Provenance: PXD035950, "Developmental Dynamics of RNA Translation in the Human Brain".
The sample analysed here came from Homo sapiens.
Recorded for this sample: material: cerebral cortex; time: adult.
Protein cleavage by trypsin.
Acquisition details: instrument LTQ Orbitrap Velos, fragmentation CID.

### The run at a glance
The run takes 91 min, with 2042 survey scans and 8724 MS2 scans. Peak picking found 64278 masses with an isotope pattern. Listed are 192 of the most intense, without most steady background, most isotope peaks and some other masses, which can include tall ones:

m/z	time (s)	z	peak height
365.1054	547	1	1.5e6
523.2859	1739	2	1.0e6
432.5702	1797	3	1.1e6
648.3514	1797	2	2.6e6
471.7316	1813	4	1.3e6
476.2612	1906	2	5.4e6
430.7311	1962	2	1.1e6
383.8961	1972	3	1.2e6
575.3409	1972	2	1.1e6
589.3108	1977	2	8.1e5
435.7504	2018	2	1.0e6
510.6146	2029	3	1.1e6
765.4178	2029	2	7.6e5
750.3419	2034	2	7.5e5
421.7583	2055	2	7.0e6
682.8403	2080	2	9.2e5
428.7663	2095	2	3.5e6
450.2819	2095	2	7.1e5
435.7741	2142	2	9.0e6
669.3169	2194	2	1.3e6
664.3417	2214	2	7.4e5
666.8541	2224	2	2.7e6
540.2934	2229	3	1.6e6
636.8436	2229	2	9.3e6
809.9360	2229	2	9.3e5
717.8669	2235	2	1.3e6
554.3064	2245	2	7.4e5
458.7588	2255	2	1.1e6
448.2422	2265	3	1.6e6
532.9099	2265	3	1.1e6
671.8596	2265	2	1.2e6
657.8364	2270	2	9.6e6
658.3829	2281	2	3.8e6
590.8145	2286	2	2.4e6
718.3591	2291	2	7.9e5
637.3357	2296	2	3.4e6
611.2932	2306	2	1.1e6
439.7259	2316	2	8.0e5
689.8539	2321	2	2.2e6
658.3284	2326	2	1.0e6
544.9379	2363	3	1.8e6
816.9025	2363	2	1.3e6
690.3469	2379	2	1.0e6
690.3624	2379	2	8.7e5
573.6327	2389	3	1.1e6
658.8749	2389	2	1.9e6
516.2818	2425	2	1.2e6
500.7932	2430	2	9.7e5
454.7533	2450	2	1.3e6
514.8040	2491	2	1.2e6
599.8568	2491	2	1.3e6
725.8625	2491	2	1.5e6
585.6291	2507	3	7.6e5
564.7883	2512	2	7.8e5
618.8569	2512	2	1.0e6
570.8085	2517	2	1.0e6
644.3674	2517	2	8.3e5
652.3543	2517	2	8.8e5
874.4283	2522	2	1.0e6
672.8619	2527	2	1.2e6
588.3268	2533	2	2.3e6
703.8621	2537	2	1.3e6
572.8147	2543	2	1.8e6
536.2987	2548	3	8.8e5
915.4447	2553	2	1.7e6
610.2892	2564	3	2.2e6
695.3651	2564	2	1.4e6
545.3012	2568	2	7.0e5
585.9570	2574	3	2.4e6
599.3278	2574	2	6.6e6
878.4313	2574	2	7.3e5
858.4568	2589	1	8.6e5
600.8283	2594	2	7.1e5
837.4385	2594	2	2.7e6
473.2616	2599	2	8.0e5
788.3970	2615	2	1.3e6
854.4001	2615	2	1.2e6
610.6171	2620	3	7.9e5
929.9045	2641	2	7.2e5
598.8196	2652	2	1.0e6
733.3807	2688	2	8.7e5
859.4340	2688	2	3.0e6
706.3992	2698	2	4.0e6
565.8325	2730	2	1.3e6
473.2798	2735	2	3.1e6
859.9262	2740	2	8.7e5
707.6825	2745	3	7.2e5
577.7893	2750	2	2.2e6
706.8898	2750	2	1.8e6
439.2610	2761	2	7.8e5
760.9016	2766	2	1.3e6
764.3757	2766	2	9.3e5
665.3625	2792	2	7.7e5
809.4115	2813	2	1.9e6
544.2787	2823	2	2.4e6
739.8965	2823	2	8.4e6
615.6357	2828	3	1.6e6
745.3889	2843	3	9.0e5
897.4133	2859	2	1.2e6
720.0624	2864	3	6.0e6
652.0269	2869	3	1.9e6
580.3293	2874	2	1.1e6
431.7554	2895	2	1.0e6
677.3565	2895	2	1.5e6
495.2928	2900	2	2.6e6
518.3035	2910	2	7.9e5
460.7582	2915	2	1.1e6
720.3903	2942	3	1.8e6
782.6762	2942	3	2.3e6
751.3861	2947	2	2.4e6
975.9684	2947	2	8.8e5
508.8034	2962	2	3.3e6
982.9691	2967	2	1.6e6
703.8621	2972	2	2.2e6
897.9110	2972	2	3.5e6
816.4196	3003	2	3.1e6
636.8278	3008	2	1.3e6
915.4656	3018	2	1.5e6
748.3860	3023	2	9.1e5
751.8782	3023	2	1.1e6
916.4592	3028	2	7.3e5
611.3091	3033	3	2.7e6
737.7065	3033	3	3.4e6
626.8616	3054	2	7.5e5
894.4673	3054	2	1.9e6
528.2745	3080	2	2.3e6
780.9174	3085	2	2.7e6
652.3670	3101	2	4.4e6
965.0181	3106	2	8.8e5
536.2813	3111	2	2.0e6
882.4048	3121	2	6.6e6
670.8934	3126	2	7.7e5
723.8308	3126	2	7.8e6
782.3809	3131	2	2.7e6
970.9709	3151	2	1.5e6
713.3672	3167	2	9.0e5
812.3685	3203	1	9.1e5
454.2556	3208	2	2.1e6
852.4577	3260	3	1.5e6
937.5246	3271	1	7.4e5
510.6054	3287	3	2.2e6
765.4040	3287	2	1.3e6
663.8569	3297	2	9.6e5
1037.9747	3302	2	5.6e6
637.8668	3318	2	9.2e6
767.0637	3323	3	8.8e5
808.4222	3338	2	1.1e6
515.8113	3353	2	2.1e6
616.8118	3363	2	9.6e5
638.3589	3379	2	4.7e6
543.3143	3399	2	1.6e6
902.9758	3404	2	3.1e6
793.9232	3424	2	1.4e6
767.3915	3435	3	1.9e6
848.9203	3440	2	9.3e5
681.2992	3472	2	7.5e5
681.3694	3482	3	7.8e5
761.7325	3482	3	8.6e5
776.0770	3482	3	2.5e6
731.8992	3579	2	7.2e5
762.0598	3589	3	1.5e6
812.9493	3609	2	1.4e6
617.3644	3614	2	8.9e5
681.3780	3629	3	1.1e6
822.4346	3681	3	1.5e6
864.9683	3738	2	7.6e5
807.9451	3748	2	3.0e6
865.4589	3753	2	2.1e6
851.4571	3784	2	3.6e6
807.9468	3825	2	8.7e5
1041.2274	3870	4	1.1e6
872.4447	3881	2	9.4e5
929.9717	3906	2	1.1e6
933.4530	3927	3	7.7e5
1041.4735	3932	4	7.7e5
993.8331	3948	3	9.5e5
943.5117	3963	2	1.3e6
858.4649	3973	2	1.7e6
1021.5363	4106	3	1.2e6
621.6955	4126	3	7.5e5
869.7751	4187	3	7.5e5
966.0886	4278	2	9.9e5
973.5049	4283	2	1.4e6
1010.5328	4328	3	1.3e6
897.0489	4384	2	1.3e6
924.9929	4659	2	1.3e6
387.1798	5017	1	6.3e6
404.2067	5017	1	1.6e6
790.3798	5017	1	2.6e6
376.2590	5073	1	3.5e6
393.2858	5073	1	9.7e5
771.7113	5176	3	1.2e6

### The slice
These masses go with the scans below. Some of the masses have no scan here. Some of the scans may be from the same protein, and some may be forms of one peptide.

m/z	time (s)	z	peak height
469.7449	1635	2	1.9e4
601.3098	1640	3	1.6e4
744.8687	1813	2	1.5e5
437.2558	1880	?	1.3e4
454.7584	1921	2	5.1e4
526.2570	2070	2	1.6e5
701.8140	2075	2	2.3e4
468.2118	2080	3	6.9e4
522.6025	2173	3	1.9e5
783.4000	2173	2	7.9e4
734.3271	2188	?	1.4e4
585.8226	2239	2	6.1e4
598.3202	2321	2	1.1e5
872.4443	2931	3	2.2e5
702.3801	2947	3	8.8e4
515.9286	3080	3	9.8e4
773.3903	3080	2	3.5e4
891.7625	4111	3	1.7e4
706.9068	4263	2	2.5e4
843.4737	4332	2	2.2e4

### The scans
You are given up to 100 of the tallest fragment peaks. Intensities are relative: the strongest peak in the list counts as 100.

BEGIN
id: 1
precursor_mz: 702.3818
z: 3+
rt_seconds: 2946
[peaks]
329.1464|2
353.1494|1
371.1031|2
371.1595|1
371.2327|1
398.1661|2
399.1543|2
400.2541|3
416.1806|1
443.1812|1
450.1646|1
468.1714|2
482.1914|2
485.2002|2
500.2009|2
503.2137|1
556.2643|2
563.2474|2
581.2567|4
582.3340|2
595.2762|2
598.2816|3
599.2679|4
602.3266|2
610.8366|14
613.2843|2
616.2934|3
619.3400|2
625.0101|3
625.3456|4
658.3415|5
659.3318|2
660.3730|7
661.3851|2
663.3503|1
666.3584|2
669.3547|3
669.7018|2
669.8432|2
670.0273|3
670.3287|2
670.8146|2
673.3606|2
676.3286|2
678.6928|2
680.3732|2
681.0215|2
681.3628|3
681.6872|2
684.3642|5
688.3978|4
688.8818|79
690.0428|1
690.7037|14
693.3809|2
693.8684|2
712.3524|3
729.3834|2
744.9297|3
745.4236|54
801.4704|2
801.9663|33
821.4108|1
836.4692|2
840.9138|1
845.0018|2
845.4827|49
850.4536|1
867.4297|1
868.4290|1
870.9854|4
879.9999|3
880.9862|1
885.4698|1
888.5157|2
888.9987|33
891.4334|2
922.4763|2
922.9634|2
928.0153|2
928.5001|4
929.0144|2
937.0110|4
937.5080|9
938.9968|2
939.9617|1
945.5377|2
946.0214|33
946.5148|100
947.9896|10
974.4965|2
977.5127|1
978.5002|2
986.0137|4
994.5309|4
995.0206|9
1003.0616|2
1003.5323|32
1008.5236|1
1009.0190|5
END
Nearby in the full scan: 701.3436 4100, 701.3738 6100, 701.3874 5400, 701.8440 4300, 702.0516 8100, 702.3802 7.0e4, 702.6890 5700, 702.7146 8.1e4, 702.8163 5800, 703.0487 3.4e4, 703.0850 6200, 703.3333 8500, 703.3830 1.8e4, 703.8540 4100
Proposed sequence: VN[Deamidated]NSSLIGVGYTQ[Deamidated]TLRPGVK 0.70; or VNN[Deamidated]SSLIGVGYTQ[Deamidated]TLRPGVK 0.30
Fragment annotation, taking the likeliest candidate: y4 400.2541, y11 2+ 610.8366, y12 2+ 660.3730, y13 2+ 688.8818, y14 2+ 745.4236, y15 2+ 801.9663, y16 2+ 845.4827, y17 2+ 888.9987, y18 2+ 946.0214, y19 2+ 1003.5323, y19 3+ 669.3547, b3 329.1464, b4 416.1806, b5 503.2137, b6 616.2934, b7 729.3834, b9 885.4698, y11-NH3 2+ 602.3266, y13-NH3 2+ 680.3732, y16-H2O 2+ 836.4692, y17-H2O 2+ 879.9999, y18-H2O 2+ 937.0110, y18-NH3 2+ 937.5080, y19-H2O 2+ 994.5309, y19-NH3 2+ 995.0206, b4-H2O 398.1661, b4-NH3 399.1543, b5-H2O 485.2002, b6-H2O 598.2816, b6-NH3 599.2679, b7-NH3 712.3524, internal SLIG 371.2327

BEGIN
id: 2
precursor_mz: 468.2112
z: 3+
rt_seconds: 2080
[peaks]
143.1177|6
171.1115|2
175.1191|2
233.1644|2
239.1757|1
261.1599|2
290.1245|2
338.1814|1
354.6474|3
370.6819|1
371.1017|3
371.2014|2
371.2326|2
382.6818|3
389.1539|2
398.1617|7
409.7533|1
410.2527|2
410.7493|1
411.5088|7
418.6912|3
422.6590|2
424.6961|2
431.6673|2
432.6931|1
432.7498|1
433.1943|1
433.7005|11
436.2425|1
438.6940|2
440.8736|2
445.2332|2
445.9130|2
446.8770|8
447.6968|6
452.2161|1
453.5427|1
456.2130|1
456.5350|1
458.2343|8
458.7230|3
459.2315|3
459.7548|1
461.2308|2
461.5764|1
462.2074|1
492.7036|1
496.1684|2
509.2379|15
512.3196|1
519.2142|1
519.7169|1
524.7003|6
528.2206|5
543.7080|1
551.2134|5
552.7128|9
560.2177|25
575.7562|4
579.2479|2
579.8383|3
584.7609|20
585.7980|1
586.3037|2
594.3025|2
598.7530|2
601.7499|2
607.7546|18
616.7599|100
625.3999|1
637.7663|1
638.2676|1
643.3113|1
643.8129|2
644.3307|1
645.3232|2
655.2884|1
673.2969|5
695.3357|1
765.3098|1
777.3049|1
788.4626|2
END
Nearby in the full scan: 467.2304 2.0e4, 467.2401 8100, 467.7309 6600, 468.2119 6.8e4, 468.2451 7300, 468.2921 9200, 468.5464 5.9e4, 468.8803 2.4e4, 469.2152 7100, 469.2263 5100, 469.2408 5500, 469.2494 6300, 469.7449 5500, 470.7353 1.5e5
Proposed sequence: GILAADESVGSM[Oxidation]AK with a calcium ion in place of two protons (+37.947 Da) (unlocalised) 0.90
Fragment annotation: y4 452.2161, y5 509.2379, y7 695.3357, y10 2+ 524.7003, y11 2+ 560.2177, y12 2+ 616.7599, y12 3+ 411.5088, y13 2+ 673.2969, b2 171.1115, b6 579.2479, y10-CH4SO 2+ 492.7036, y11-CH4SO 2+ 528.2206, y11-H2O 2+ 551.2134, y12-CH4SO 2+ 584.7609, y12-H2O 2+ 607.7546, b8-H2O 777.3049, a2 143.1177, precursor-CH4SO 3+ 446.8770, precursor-H2O 3+ 462.2074

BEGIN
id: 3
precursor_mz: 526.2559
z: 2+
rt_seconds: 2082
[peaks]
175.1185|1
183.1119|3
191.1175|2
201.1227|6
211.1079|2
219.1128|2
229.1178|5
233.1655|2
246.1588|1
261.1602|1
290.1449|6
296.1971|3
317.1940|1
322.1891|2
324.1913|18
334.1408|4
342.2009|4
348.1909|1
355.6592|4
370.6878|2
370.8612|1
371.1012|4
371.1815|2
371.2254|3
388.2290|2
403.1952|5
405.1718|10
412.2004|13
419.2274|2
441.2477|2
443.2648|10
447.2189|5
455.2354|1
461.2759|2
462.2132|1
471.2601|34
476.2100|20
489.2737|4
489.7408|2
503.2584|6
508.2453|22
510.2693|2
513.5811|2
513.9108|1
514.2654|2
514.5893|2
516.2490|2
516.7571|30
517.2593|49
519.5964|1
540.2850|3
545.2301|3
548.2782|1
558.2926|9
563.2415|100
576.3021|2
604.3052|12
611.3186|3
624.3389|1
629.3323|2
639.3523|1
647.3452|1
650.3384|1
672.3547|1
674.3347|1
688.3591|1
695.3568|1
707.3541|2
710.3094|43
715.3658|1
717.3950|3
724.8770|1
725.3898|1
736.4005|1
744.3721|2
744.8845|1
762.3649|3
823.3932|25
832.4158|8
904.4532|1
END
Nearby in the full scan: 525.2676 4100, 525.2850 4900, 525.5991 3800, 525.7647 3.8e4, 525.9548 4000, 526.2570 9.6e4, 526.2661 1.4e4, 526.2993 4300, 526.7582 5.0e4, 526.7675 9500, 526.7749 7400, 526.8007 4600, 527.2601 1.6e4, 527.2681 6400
Proposed sequence: Q[Deamidated]VLFSADDR 0.99
Fragment annotation: y1 175.1185, y2 290.1449, y3 405.1718, y4 476.2100, y5 563.2415, y6 710.3094, y6 2+ 355.6592, y7 823.3932, y7 2+ 412.2004, b2 229.1178, b3 342.2009, b4 489.2737, b5 576.3021, b6 647.3452, b7 762.3649, y5-H2O 545.2301, y7-H2O 2+ 403.1952, y8-H2O 904.4532, b2-H2O 211.1079, b3-H2O 324.1913, b4-H2O 471.2601, b5-H2O 558.2926, b6-H2O 629.3323, a2 201.1227, a4 461.2759, internal LF-CO 233.1655, internal LF 261.1602, internal LFS 348.1909, internal LFSA 419.2274

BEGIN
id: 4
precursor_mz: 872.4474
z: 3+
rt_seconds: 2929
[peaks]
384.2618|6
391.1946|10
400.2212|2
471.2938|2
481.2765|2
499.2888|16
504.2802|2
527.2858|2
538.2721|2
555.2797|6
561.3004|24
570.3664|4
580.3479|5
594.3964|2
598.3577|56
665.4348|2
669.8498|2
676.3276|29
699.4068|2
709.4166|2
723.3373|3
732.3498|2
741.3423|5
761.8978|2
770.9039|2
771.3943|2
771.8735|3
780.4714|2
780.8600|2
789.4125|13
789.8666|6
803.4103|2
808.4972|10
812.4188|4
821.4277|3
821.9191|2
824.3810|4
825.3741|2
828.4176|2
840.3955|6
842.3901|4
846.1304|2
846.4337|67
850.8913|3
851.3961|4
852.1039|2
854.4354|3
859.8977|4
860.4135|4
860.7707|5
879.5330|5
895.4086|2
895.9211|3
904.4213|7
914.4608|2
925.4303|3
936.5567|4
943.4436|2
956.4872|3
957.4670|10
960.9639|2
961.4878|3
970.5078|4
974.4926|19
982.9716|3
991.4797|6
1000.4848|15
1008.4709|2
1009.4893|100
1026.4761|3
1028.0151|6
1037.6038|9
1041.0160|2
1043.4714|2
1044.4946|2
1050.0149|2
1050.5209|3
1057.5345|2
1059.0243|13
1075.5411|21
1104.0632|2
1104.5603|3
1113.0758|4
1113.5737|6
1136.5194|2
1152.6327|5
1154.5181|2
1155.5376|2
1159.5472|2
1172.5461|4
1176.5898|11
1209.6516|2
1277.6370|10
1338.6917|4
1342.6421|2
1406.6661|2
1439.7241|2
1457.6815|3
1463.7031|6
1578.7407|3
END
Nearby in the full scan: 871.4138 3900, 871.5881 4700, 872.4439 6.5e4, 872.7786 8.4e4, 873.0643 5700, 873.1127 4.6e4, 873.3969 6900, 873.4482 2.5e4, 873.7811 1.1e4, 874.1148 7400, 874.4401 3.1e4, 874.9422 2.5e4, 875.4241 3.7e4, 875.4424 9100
Proposed sequence: VDKGVVPLAGTDGETTTQGLDGLSER 0.99
Fragment annotation: y3 391.1946, y4 504.2802, y5 561.3004, y6 676.3276, y7 789.4125, y8 846.4337, y9 974.4926, y10 1075.5411, y10 2+ 538.2721, y11 1176.5898, y12 1277.6370, y14 1463.7031, y14 2+ 732.3498, y15 1578.7407, y15 2+ 789.8666, y16 2+ 840.3955, y18 2+ 904.4213, y19 2+ 960.9639, y20 2+ 1009.4893, y21 2+ 1059.0243, b4 400.2212, b5 499.2888, b6 598.3577, b8 808.4972, b9 879.5330, b10 936.5567, b11 1037.6038, b12 1152.6327, b13 1209.6516, b14 1338.6917, b14 2+ 669.8498, b16 2+ 770.9039, b17 2+ 821.4277, b20 2+ 970.5078, b21 2+ 1028.0151, b23 2+ 1113.0758, y7-H2O 771.3943, y8-H2O 828.4176, y9-H2O 956.4872, y9-NH3 957.4670, y10-H2O 1057.5345, y15-H2O 2+ 780.8600, y17-H2O 2+ 859.8977, y18-H2O 2+ 895.4086, y20-H2O 2+ 1000.4848, y21-H2O 2+ 1050.0149, y21-NH3 2+ 1050.5209, b5-H2O 481.2765, b6-H2O 580.3479, b16-H2O 2+ 761.8978, b17-H2O 2+ 812.4188, b23-H2O 2+ 1104.0632, b23-NH3 2+ 1104.5603, a5 471.2938, a6 570.3664, internal KGVV 384.2618, internal PLAGTD 555.2797, b23 2+ isotope 1113.5737

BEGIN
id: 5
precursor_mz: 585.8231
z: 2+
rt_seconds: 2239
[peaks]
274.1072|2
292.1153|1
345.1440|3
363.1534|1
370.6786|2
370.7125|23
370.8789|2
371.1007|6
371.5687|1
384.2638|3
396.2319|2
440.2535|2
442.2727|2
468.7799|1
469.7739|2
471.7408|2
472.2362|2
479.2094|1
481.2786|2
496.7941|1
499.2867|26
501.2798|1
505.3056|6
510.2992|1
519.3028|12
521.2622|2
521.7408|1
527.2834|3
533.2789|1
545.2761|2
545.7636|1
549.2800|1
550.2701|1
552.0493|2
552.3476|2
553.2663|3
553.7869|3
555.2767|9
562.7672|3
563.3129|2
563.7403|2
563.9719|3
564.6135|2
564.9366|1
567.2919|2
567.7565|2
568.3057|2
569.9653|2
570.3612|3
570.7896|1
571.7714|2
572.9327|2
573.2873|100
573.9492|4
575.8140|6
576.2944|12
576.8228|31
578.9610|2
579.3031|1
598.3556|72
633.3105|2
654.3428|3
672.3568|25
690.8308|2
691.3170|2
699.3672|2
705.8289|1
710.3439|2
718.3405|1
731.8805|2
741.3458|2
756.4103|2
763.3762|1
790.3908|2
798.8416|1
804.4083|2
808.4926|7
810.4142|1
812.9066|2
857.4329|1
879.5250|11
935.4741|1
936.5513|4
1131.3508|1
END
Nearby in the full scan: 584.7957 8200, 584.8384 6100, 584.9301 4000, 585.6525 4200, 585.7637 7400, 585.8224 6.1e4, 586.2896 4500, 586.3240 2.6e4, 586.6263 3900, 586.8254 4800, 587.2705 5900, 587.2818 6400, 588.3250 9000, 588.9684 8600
Against scan 4, this peptide measures about 1444.69 Da lighter. Shared peaks include that scan's b5, b6, b8, b9 and b10.
Proposed sequence: VDKGVVPLAGTD 0.99
Fragment annotation: y3 292.1153, y4 363.1534, y6 573.2873, y7 672.3568, b5 499.2867, b6 598.3556, b8 808.4926, b9 879.5250, b10 936.5513, b10 2+ 468.7799, b11 2+ 519.3028, y4-H2O 345.1440, y6-H2O 555.2767, y7-H2O 654.3428, y10-H2O 2+ 469.7739, y11-H2O 2+ 527.2834, b5-H2O 481.2786, b11-H2O 2+ 510.2992, a6 570.3612, internal PLAGT 440.2535

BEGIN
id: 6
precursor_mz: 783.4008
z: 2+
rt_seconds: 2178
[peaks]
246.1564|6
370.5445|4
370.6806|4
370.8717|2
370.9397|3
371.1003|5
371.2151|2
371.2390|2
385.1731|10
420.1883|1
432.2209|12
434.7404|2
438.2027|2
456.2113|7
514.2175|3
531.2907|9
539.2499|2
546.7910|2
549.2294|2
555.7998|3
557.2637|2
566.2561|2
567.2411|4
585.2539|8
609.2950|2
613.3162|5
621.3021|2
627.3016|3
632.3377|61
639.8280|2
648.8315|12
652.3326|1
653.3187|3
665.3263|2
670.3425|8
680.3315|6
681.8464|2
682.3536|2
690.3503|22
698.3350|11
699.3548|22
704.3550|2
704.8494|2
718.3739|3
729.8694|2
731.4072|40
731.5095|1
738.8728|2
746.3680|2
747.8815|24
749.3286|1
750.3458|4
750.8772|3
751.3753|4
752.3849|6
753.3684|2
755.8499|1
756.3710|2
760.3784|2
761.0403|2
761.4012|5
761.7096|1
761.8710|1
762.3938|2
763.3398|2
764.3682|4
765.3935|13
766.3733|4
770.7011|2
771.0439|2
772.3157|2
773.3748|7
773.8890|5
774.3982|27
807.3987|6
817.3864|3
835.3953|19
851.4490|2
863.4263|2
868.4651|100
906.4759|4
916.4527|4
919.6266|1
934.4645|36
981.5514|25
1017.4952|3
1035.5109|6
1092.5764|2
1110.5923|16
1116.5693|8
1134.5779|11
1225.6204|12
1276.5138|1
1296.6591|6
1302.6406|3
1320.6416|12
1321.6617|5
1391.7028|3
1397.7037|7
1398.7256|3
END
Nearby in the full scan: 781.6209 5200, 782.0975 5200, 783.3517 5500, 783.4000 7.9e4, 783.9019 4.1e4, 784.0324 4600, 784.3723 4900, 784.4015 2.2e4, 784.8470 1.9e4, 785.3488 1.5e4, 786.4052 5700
Proposed sequence: APTADEIHVTVGEAR 0.99
Fragment annotation: y2 246.1564, y4 432.2209, y5 531.2907, y6 632.3377, y7 731.4072, y8 868.4651, y8 2+ 434.7404, y9 981.5514, y10 1110.5923, y10 2+ 555.7998, y11 1225.6204, y11 2+ 613.3162, y12 1296.6591, y12 2+ 648.8315, y13 1397.7037, y13 2+ 699.3548, y14 2+ 747.8815, b5 456.2113, b6 585.2539, b7 698.3350, b8 835.3953, b9 934.4645, b10 1035.5109, b11 1134.5779, b13 1320.6416, y10-H2O 1092.5764, y10-H2O 2+ 546.7910, y12-H2O 2+ 639.8280, y13-H2O 2+ 690.3503, y14-H2O 2+ 738.8728, b5-H2O 438.2027, b6-H2O 567.2411, b7-H2O 680.3315, b8-H2O 817.3864, b9-H2O 916.4527, b10-H2O 1017.4952, b11-H2O 1116.5693, b13-H2O 1302.6406, a7 670.3425, a8 807.3987, a9 906.4759, precursor-H2O 2+ 774.3982, internal PTAD 385.1731, internal PTADE 514.2175, internal PTADEI 627.3016

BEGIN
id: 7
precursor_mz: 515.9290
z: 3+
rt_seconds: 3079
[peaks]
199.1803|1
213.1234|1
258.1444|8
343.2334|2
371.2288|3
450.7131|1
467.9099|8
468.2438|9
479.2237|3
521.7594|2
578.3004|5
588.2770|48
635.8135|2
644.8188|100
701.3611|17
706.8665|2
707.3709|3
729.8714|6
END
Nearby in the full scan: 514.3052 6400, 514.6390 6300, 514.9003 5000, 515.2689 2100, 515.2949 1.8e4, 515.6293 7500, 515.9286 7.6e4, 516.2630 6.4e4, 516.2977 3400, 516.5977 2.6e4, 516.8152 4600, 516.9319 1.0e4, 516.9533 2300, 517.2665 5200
Proposed sequence: SGIIFAGHDKWSLD 0.99
Fragment annotation: y7 2+ 450.7131, y8 2+ 479.2237, y10 2+ 588.2770, y11 2+ 644.8188, y12 2+ 701.3611, y12 3+ 467.9099, y13 2+ 729.8714, b3 258.1444, b4 371.2288, b13 2+ 706.8665, y11-H2O 2+ 635.8135, a4 343.2334, y12 3+ isotope 468.2438, b13 2+ isotope 707.3709

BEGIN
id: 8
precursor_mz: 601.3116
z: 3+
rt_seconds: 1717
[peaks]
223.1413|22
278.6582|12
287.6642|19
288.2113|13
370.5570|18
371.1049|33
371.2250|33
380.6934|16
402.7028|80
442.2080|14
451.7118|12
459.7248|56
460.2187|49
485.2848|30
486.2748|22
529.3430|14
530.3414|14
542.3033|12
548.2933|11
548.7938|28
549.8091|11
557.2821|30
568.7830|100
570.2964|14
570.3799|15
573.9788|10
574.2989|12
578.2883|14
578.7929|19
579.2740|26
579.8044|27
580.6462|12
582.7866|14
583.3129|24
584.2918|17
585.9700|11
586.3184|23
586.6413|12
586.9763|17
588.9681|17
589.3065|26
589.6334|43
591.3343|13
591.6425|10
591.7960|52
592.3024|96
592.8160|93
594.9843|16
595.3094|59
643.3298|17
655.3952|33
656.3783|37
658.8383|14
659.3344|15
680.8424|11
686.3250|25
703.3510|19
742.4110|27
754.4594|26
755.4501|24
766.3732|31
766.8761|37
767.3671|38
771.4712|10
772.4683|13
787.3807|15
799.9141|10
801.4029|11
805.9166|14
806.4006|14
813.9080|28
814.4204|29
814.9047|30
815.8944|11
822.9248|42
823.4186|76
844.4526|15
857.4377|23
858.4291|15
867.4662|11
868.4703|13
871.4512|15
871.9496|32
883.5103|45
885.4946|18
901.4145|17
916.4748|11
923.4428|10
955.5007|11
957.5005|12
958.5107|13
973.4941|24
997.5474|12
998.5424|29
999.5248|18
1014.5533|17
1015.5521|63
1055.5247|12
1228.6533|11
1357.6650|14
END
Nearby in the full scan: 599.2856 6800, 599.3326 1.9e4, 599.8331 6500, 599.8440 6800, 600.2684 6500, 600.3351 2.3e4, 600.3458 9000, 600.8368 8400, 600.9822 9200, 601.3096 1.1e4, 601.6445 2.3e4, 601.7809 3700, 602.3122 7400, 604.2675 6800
Proposed sequence: RLSQ[Deamidated]IGVENTEENRR 0.50; or RLSQIGVEN[Deamidated]TEENRR 0.40
Fragment annotation, taking the likeliest candidate: y3 2+ 223.1413, y4 574.2989, y4 2+ 287.6642, y5 703.3510, y6 2+ 402.7028, y7 2+ 459.7248, y11 2+ 658.8383, y13 2+ 766.8761, y14 2+ 823.4186, b4 486.2748, b6 656.3783, b7 755.4501, b9 998.5424, b12 1357.6650, b14 2+ 814.4204, y4-NH3 557.2821, y4-H2O 2+ 278.6582, y5-NH3 686.3250, y6-NH3 787.3807, y7-NH3 901.4145, y14-NH3 2+ 814.9047, b8-NH3 867.4662, precursor-H2O 3+ 595.3094, y11 2+ isotope 659.3344

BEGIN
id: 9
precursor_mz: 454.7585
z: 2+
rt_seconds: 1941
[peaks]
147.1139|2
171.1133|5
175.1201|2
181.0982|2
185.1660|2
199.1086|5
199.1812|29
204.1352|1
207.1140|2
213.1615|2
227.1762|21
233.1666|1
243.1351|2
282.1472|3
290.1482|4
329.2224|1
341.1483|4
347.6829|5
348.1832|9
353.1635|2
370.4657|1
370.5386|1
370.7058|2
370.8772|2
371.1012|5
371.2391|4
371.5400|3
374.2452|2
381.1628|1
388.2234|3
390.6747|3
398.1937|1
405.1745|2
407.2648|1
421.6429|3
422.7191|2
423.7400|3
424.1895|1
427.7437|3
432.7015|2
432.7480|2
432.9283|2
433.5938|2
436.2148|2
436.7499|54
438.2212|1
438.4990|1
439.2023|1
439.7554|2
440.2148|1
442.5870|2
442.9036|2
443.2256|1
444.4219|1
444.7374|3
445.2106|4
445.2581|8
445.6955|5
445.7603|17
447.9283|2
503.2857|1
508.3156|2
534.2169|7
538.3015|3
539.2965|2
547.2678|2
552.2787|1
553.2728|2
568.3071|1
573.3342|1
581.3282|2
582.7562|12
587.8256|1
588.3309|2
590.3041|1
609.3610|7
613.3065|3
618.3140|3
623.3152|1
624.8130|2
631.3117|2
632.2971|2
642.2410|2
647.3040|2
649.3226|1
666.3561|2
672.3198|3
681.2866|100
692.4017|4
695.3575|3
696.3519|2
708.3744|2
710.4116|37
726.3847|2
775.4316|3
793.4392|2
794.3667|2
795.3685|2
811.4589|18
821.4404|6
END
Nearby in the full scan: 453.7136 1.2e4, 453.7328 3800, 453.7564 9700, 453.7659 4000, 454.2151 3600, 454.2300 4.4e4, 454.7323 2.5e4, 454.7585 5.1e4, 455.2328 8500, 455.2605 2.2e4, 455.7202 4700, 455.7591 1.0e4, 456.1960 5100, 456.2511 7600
Proposed sequence: PTTTTFLK 0.99
Fragment annotation: y1 147.1139, y3 407.2648, y4 508.3156, y5 609.3610, y6 710.4116, y7 811.4589, b2 199.1086, b6 649.3226, y6-H2O 692.4017, b2-H2O 181.0982, b3-H2O 282.1472, b6-H2O 631.3117, a2 171.1133

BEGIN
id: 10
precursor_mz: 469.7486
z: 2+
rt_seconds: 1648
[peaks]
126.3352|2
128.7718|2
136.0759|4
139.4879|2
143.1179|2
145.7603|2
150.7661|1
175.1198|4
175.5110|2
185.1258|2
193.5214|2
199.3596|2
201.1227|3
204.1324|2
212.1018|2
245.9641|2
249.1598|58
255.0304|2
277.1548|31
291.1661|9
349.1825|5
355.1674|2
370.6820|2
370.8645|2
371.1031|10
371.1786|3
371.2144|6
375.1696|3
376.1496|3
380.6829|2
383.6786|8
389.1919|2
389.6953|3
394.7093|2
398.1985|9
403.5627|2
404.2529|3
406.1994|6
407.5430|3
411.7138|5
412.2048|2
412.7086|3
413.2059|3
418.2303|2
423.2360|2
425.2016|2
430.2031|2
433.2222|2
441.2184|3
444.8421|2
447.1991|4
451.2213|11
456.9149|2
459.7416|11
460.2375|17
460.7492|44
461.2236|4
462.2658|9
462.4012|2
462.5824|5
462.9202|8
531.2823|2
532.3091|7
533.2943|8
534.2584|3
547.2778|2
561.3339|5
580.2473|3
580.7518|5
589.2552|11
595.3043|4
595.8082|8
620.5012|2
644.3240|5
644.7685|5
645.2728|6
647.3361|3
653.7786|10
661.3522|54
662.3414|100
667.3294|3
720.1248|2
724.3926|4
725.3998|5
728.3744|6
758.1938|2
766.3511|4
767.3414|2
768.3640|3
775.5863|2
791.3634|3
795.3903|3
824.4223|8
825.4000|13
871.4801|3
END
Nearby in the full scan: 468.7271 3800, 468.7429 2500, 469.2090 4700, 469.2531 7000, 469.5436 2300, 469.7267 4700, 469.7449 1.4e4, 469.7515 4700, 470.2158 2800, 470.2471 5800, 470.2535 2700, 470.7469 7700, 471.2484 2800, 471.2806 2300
Proposed sequence: IYEAMRR 0.90
Fragment annotation: y1 175.1198, y3 462.2658, y4 533.2943, y5 662.3414, y6 825.4000, y6 2+ 413.2059, b2 277.1548, b3 406.1994, y5-H2O 644.3240, a2 249.1598, precursor-H2O 2+ 460.7492, immonium Y 136.0759

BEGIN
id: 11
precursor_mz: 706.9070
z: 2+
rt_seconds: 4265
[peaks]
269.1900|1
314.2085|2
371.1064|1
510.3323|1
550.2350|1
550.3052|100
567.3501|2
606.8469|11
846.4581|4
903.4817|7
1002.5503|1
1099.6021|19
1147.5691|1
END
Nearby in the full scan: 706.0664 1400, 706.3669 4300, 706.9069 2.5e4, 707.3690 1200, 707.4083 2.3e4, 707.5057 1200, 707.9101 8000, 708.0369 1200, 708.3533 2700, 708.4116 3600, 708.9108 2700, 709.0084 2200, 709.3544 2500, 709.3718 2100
Proposed sequence: SLIPVGPIQWFR 0.90
Fragment annotation: y6 846.4581, y7 903.4817, y8 1002.5503, y9 1099.6021, y9 2+ 550.3052, y10 2+ 606.8469, b3 314.2085, b5 510.3323, b6 567.3501

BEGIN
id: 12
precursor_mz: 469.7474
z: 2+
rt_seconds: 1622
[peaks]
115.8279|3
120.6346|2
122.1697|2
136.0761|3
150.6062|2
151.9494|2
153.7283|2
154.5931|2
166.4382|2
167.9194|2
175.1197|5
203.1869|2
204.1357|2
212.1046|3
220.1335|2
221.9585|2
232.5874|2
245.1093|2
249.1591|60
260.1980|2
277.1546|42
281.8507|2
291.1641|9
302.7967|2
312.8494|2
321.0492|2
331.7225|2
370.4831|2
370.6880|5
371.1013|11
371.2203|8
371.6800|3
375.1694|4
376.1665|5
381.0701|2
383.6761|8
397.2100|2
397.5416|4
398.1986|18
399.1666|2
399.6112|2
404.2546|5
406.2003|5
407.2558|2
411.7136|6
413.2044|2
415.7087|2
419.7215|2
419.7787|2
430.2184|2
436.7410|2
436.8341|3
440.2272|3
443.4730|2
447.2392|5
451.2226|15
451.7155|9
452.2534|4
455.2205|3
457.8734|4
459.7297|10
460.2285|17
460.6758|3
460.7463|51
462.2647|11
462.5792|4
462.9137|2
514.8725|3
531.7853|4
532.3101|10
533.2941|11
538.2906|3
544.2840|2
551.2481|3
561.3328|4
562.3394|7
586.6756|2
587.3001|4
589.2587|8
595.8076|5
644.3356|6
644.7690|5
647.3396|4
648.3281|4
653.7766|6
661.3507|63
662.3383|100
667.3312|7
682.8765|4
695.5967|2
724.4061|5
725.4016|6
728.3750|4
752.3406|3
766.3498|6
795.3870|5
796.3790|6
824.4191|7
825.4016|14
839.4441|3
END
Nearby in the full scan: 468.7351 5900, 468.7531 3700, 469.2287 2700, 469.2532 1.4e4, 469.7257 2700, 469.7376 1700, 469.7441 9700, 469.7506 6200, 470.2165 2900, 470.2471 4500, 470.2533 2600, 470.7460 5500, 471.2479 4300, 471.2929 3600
The same precursor as scan 10 and at about the same time. Shared peaks include that scan's b2, b3, y1, y3, y4, y5, y6 and y6 2+.
Proposed sequence: IYEAMRR 0.85; or another sequence or form 0.15
Fragment annotation: y1 175.1197, y3 462.2647, y4 533.2941, y5 662.3383, y6 825.4016, y6 2+ 413.2044, b2 277.1546, b3 406.2003, y5-H2O 644.3356, a2 249.1591, precursor-H2O 2+ 460.7463, immonium Y 136.0761

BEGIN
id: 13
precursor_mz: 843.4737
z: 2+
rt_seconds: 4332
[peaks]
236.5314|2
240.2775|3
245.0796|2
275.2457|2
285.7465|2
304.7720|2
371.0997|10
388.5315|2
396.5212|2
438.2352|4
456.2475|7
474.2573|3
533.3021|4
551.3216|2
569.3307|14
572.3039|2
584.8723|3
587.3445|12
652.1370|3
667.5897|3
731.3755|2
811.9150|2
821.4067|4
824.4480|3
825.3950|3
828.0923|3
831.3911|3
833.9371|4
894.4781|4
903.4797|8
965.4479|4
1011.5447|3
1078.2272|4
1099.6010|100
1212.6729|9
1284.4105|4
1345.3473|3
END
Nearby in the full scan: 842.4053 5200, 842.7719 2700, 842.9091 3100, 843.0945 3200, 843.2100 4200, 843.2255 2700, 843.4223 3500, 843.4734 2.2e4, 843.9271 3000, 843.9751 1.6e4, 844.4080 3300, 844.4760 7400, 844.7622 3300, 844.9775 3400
Against scan 11, the neutral mass is about 273.13 Da heavier. The peaks in common include that scan's y7 and y9. Shifted by that mass: that scan's b3 to 587.3445 (b6 here).
Proposed sequence: TATSLIPVGPIQWFR 0.60; or another sequence or form 0.40
Fragment annotation: y7 903.4797, y9 1099.6010, y10 1212.6729, b5 474.2573, b6 587.3445, b5-H2O 456.2475, b6-H2O 569.3307

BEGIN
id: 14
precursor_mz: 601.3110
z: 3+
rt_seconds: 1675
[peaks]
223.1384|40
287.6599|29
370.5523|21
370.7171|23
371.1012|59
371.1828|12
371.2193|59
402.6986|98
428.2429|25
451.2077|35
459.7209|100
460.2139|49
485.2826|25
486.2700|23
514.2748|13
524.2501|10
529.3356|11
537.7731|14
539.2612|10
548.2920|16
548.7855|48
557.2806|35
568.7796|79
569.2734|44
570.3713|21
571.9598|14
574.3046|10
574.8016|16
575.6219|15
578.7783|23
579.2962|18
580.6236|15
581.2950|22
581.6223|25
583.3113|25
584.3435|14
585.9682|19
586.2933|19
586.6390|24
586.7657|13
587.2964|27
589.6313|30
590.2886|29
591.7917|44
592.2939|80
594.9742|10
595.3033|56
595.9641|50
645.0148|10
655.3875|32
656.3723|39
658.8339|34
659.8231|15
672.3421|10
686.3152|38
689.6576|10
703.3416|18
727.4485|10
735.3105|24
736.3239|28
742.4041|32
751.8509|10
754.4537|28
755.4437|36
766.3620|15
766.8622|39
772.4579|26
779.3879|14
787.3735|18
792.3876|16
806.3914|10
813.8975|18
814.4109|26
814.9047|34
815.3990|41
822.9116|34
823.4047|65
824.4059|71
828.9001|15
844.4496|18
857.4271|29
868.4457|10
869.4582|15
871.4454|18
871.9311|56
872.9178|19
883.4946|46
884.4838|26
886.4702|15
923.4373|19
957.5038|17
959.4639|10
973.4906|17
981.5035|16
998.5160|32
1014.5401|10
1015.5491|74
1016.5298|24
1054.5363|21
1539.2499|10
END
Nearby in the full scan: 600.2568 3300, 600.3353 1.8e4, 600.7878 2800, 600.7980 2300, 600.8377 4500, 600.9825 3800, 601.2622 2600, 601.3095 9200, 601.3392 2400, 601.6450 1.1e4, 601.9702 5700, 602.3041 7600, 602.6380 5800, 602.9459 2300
Proposed sequence: RLSQ[Deamidated]IGVENTEENRR 0.85; or RLSQIGVEN[Deamidated]TEENRR 0.05
Fragment annotation, taking the likeliest candidate: y3 2+ 223.1384, y4 574.3046, y4 2+ 287.6599, y5 703.3416, y6 2+ 402.6986, y7 2+ 459.7209, y8 2+ 524.2501, y11 2+ 658.8339, y13 2+ 766.8622, y14 2+ 823.4047, b4 486.2700, b6 656.3723, b7 755.4437, b8 884.4838, b9 998.5160, b14 2+ 814.4109, y3-NH3 428.2429, y4-NH3 557.2806, y5-NH3 686.3152, y6-NH3 787.3735, y7-NH3 2+ 451.2077, y14-NH3 2+ 814.9047, b9-NH3 981.5035, a7 727.4485, precursor-H2O 3+ 595.3033, y14-NH3 2+ isotope 815.3990

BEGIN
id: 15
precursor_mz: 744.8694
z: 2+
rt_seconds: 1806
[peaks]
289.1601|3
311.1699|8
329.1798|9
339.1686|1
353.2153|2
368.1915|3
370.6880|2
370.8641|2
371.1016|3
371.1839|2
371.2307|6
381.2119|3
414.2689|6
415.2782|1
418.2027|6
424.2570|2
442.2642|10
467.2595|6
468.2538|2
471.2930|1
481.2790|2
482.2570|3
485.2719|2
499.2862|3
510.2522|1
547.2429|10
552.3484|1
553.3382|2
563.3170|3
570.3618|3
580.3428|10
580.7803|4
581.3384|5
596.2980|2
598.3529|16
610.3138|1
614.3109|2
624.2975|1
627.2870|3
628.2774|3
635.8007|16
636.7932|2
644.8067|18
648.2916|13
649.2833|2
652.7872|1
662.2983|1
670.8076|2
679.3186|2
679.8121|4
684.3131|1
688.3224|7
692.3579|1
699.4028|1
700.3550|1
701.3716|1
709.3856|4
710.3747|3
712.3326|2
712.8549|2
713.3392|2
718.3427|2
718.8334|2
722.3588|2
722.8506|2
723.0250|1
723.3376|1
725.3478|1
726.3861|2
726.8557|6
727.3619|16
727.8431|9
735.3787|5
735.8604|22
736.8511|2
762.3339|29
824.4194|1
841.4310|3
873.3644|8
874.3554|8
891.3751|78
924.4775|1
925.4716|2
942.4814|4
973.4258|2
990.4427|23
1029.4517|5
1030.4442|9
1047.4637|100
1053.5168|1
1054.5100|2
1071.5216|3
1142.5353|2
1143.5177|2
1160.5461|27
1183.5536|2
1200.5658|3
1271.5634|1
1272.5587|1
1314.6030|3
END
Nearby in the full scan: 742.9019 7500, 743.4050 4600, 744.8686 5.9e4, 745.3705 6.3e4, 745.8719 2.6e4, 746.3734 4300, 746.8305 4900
Proposed sequence: LSQIGVENTEENR 0.99
Fragment annotation: y2 289.1601, y3 418.2027, y4 547.2429, y5 648.2916, y6 762.3339, y7 891.3751, y8 990.4427, y9 1047.4637, y10 1160.5461, y10 2+ 580.7803, y11 2+ 644.8067, y12 2+ 688.3224, b3 329.1798, b4 442.2642, b5 499.2862, b6 598.3529, b8 841.4310, b9 942.4814, b10 1071.5216, b11 1200.5658, b12 1314.6030, y7-H2O 873.3644, y7-NH3 874.3554, y9-H2O 1029.4517, y9-NH3 1030.4442, y10-H2O 1142.5353, y10-NH3 1143.5177, y11-H2O 2+ 635.8007, y12-H2O 2+ 679.3186, y12-NH3 2+ 679.8121, b3-H2O 311.1699, b4-H2O 424.2570, b5-H2O 481.2790, b5-NH3 482.2570, b6-H2O 580.3428, b7-H2O 709.3856, b7-NH3 710.3747, b9-H2O 924.4775, b10-H2O 1053.5168, a4 414.2689, a5 471.2930, a6 570.3618, precursor-H2O 2+ 735.8604

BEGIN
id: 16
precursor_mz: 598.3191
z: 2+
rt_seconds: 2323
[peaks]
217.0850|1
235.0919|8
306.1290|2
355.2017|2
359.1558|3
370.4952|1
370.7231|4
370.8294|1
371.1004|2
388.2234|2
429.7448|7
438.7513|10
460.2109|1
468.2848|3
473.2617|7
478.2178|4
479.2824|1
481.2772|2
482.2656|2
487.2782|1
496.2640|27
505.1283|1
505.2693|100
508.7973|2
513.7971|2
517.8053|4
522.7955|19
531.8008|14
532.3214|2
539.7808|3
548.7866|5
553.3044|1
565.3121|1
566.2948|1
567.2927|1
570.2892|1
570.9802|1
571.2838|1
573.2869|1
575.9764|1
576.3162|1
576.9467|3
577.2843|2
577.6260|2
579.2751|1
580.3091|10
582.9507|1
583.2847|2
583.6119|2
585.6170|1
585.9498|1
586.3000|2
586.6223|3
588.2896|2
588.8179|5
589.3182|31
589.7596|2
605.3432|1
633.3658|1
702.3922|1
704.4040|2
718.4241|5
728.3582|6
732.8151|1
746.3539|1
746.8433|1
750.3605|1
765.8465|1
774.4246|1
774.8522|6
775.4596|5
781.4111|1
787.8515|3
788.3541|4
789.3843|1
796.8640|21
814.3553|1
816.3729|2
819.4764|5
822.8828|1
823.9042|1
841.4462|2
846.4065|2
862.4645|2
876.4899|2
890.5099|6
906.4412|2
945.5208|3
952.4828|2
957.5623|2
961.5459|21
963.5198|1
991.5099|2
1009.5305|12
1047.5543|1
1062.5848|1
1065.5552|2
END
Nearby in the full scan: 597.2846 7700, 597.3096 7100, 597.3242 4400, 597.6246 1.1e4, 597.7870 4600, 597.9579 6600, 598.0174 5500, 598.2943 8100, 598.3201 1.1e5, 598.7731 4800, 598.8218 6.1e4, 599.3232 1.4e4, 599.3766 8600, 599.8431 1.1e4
Proposed sequence: VSPAIHITAATD 0.99
Fragment annotation: y2 235.0919, y3 306.1290, y5 478.2178, y7 728.3582, y8 841.4462, y10 1009.5305, y10 2+ 505.2693, y11 2+ 548.7866, b4 355.2017, b5 468.2848, b6 605.3432, b7 718.4241, b8 819.4764, b9 890.5099, b10 961.5459, b10 2+ 481.2772, b11 1062.5848, b11 2+ 531.8008, y2-H2O 217.0850, y4-H2O 359.1558, y5-H2O 460.2109, y6-H2O 573.2869, y10-H2O 991.5099, y10-H2O 2+ 496.2640, y11-H2O 2+ 539.7808, b11-H2O 2+ 522.7955, precursor-H2O 2+ 589.3182, internal PAIHI 532.3214

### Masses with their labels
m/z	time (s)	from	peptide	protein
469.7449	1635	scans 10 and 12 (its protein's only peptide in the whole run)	IYEAMRR	PLEC (rests on one peptide)
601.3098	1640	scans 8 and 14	RLSQ[Deamidated]IGVENTEENRR (site uncertain)	ALDOC
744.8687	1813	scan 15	LSQIGVENTEENR	ALDOC
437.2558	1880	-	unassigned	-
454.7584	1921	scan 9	PTTTTFLK	NDRG4
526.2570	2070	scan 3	Q[Deamidated]VLFSADDR	ALDOC
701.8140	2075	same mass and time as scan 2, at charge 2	GILAADESVGSM[Oxidation]AK with a calcium ion in place of two protons (+37.947 Da); the site is not settled	ALDOC
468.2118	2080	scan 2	GILAADESVGSM[Oxidation]AK with a calcium ion in place of two protons (+37.947 Da) (unlocalised)	ALDOC
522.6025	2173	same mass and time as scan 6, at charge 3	APTADEIHVTVGEAR	PRKCG
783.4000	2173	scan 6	APTADEIHVTVGEAR	PRKCG
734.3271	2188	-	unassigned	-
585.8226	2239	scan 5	VDKGVVPLAGTD	ALDOC
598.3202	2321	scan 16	VSPAIHITAATD	BSN
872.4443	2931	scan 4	VDKGVVPLAGTDGETTTQGLDGLSER	ALDOC
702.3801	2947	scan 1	VN[Deamidated]NSSLIGVGYTQ[Deamidated]TLRPGVK (site uncertain)	VDAC2
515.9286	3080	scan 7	SGIIFAGHDKWSLD	LSAMP
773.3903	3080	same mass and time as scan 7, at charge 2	SGIIFAGHDKWSLD	LSAMP
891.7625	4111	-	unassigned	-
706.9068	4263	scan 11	SLIPVGPIQWFR	SIRPA (or a close relative)
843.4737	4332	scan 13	TATSLIPVGPIQWFR (uncertain)	SIRPA, if the peptide is right

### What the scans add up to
- Scans 2, 3, 4, 5, 8, 14 and 15: 6 peptides of Fructose-bisphosphate aldolase C (ALDOC, P09972). These scans cover residues 29-57, 61-69 and 109-134 of its 364 residues.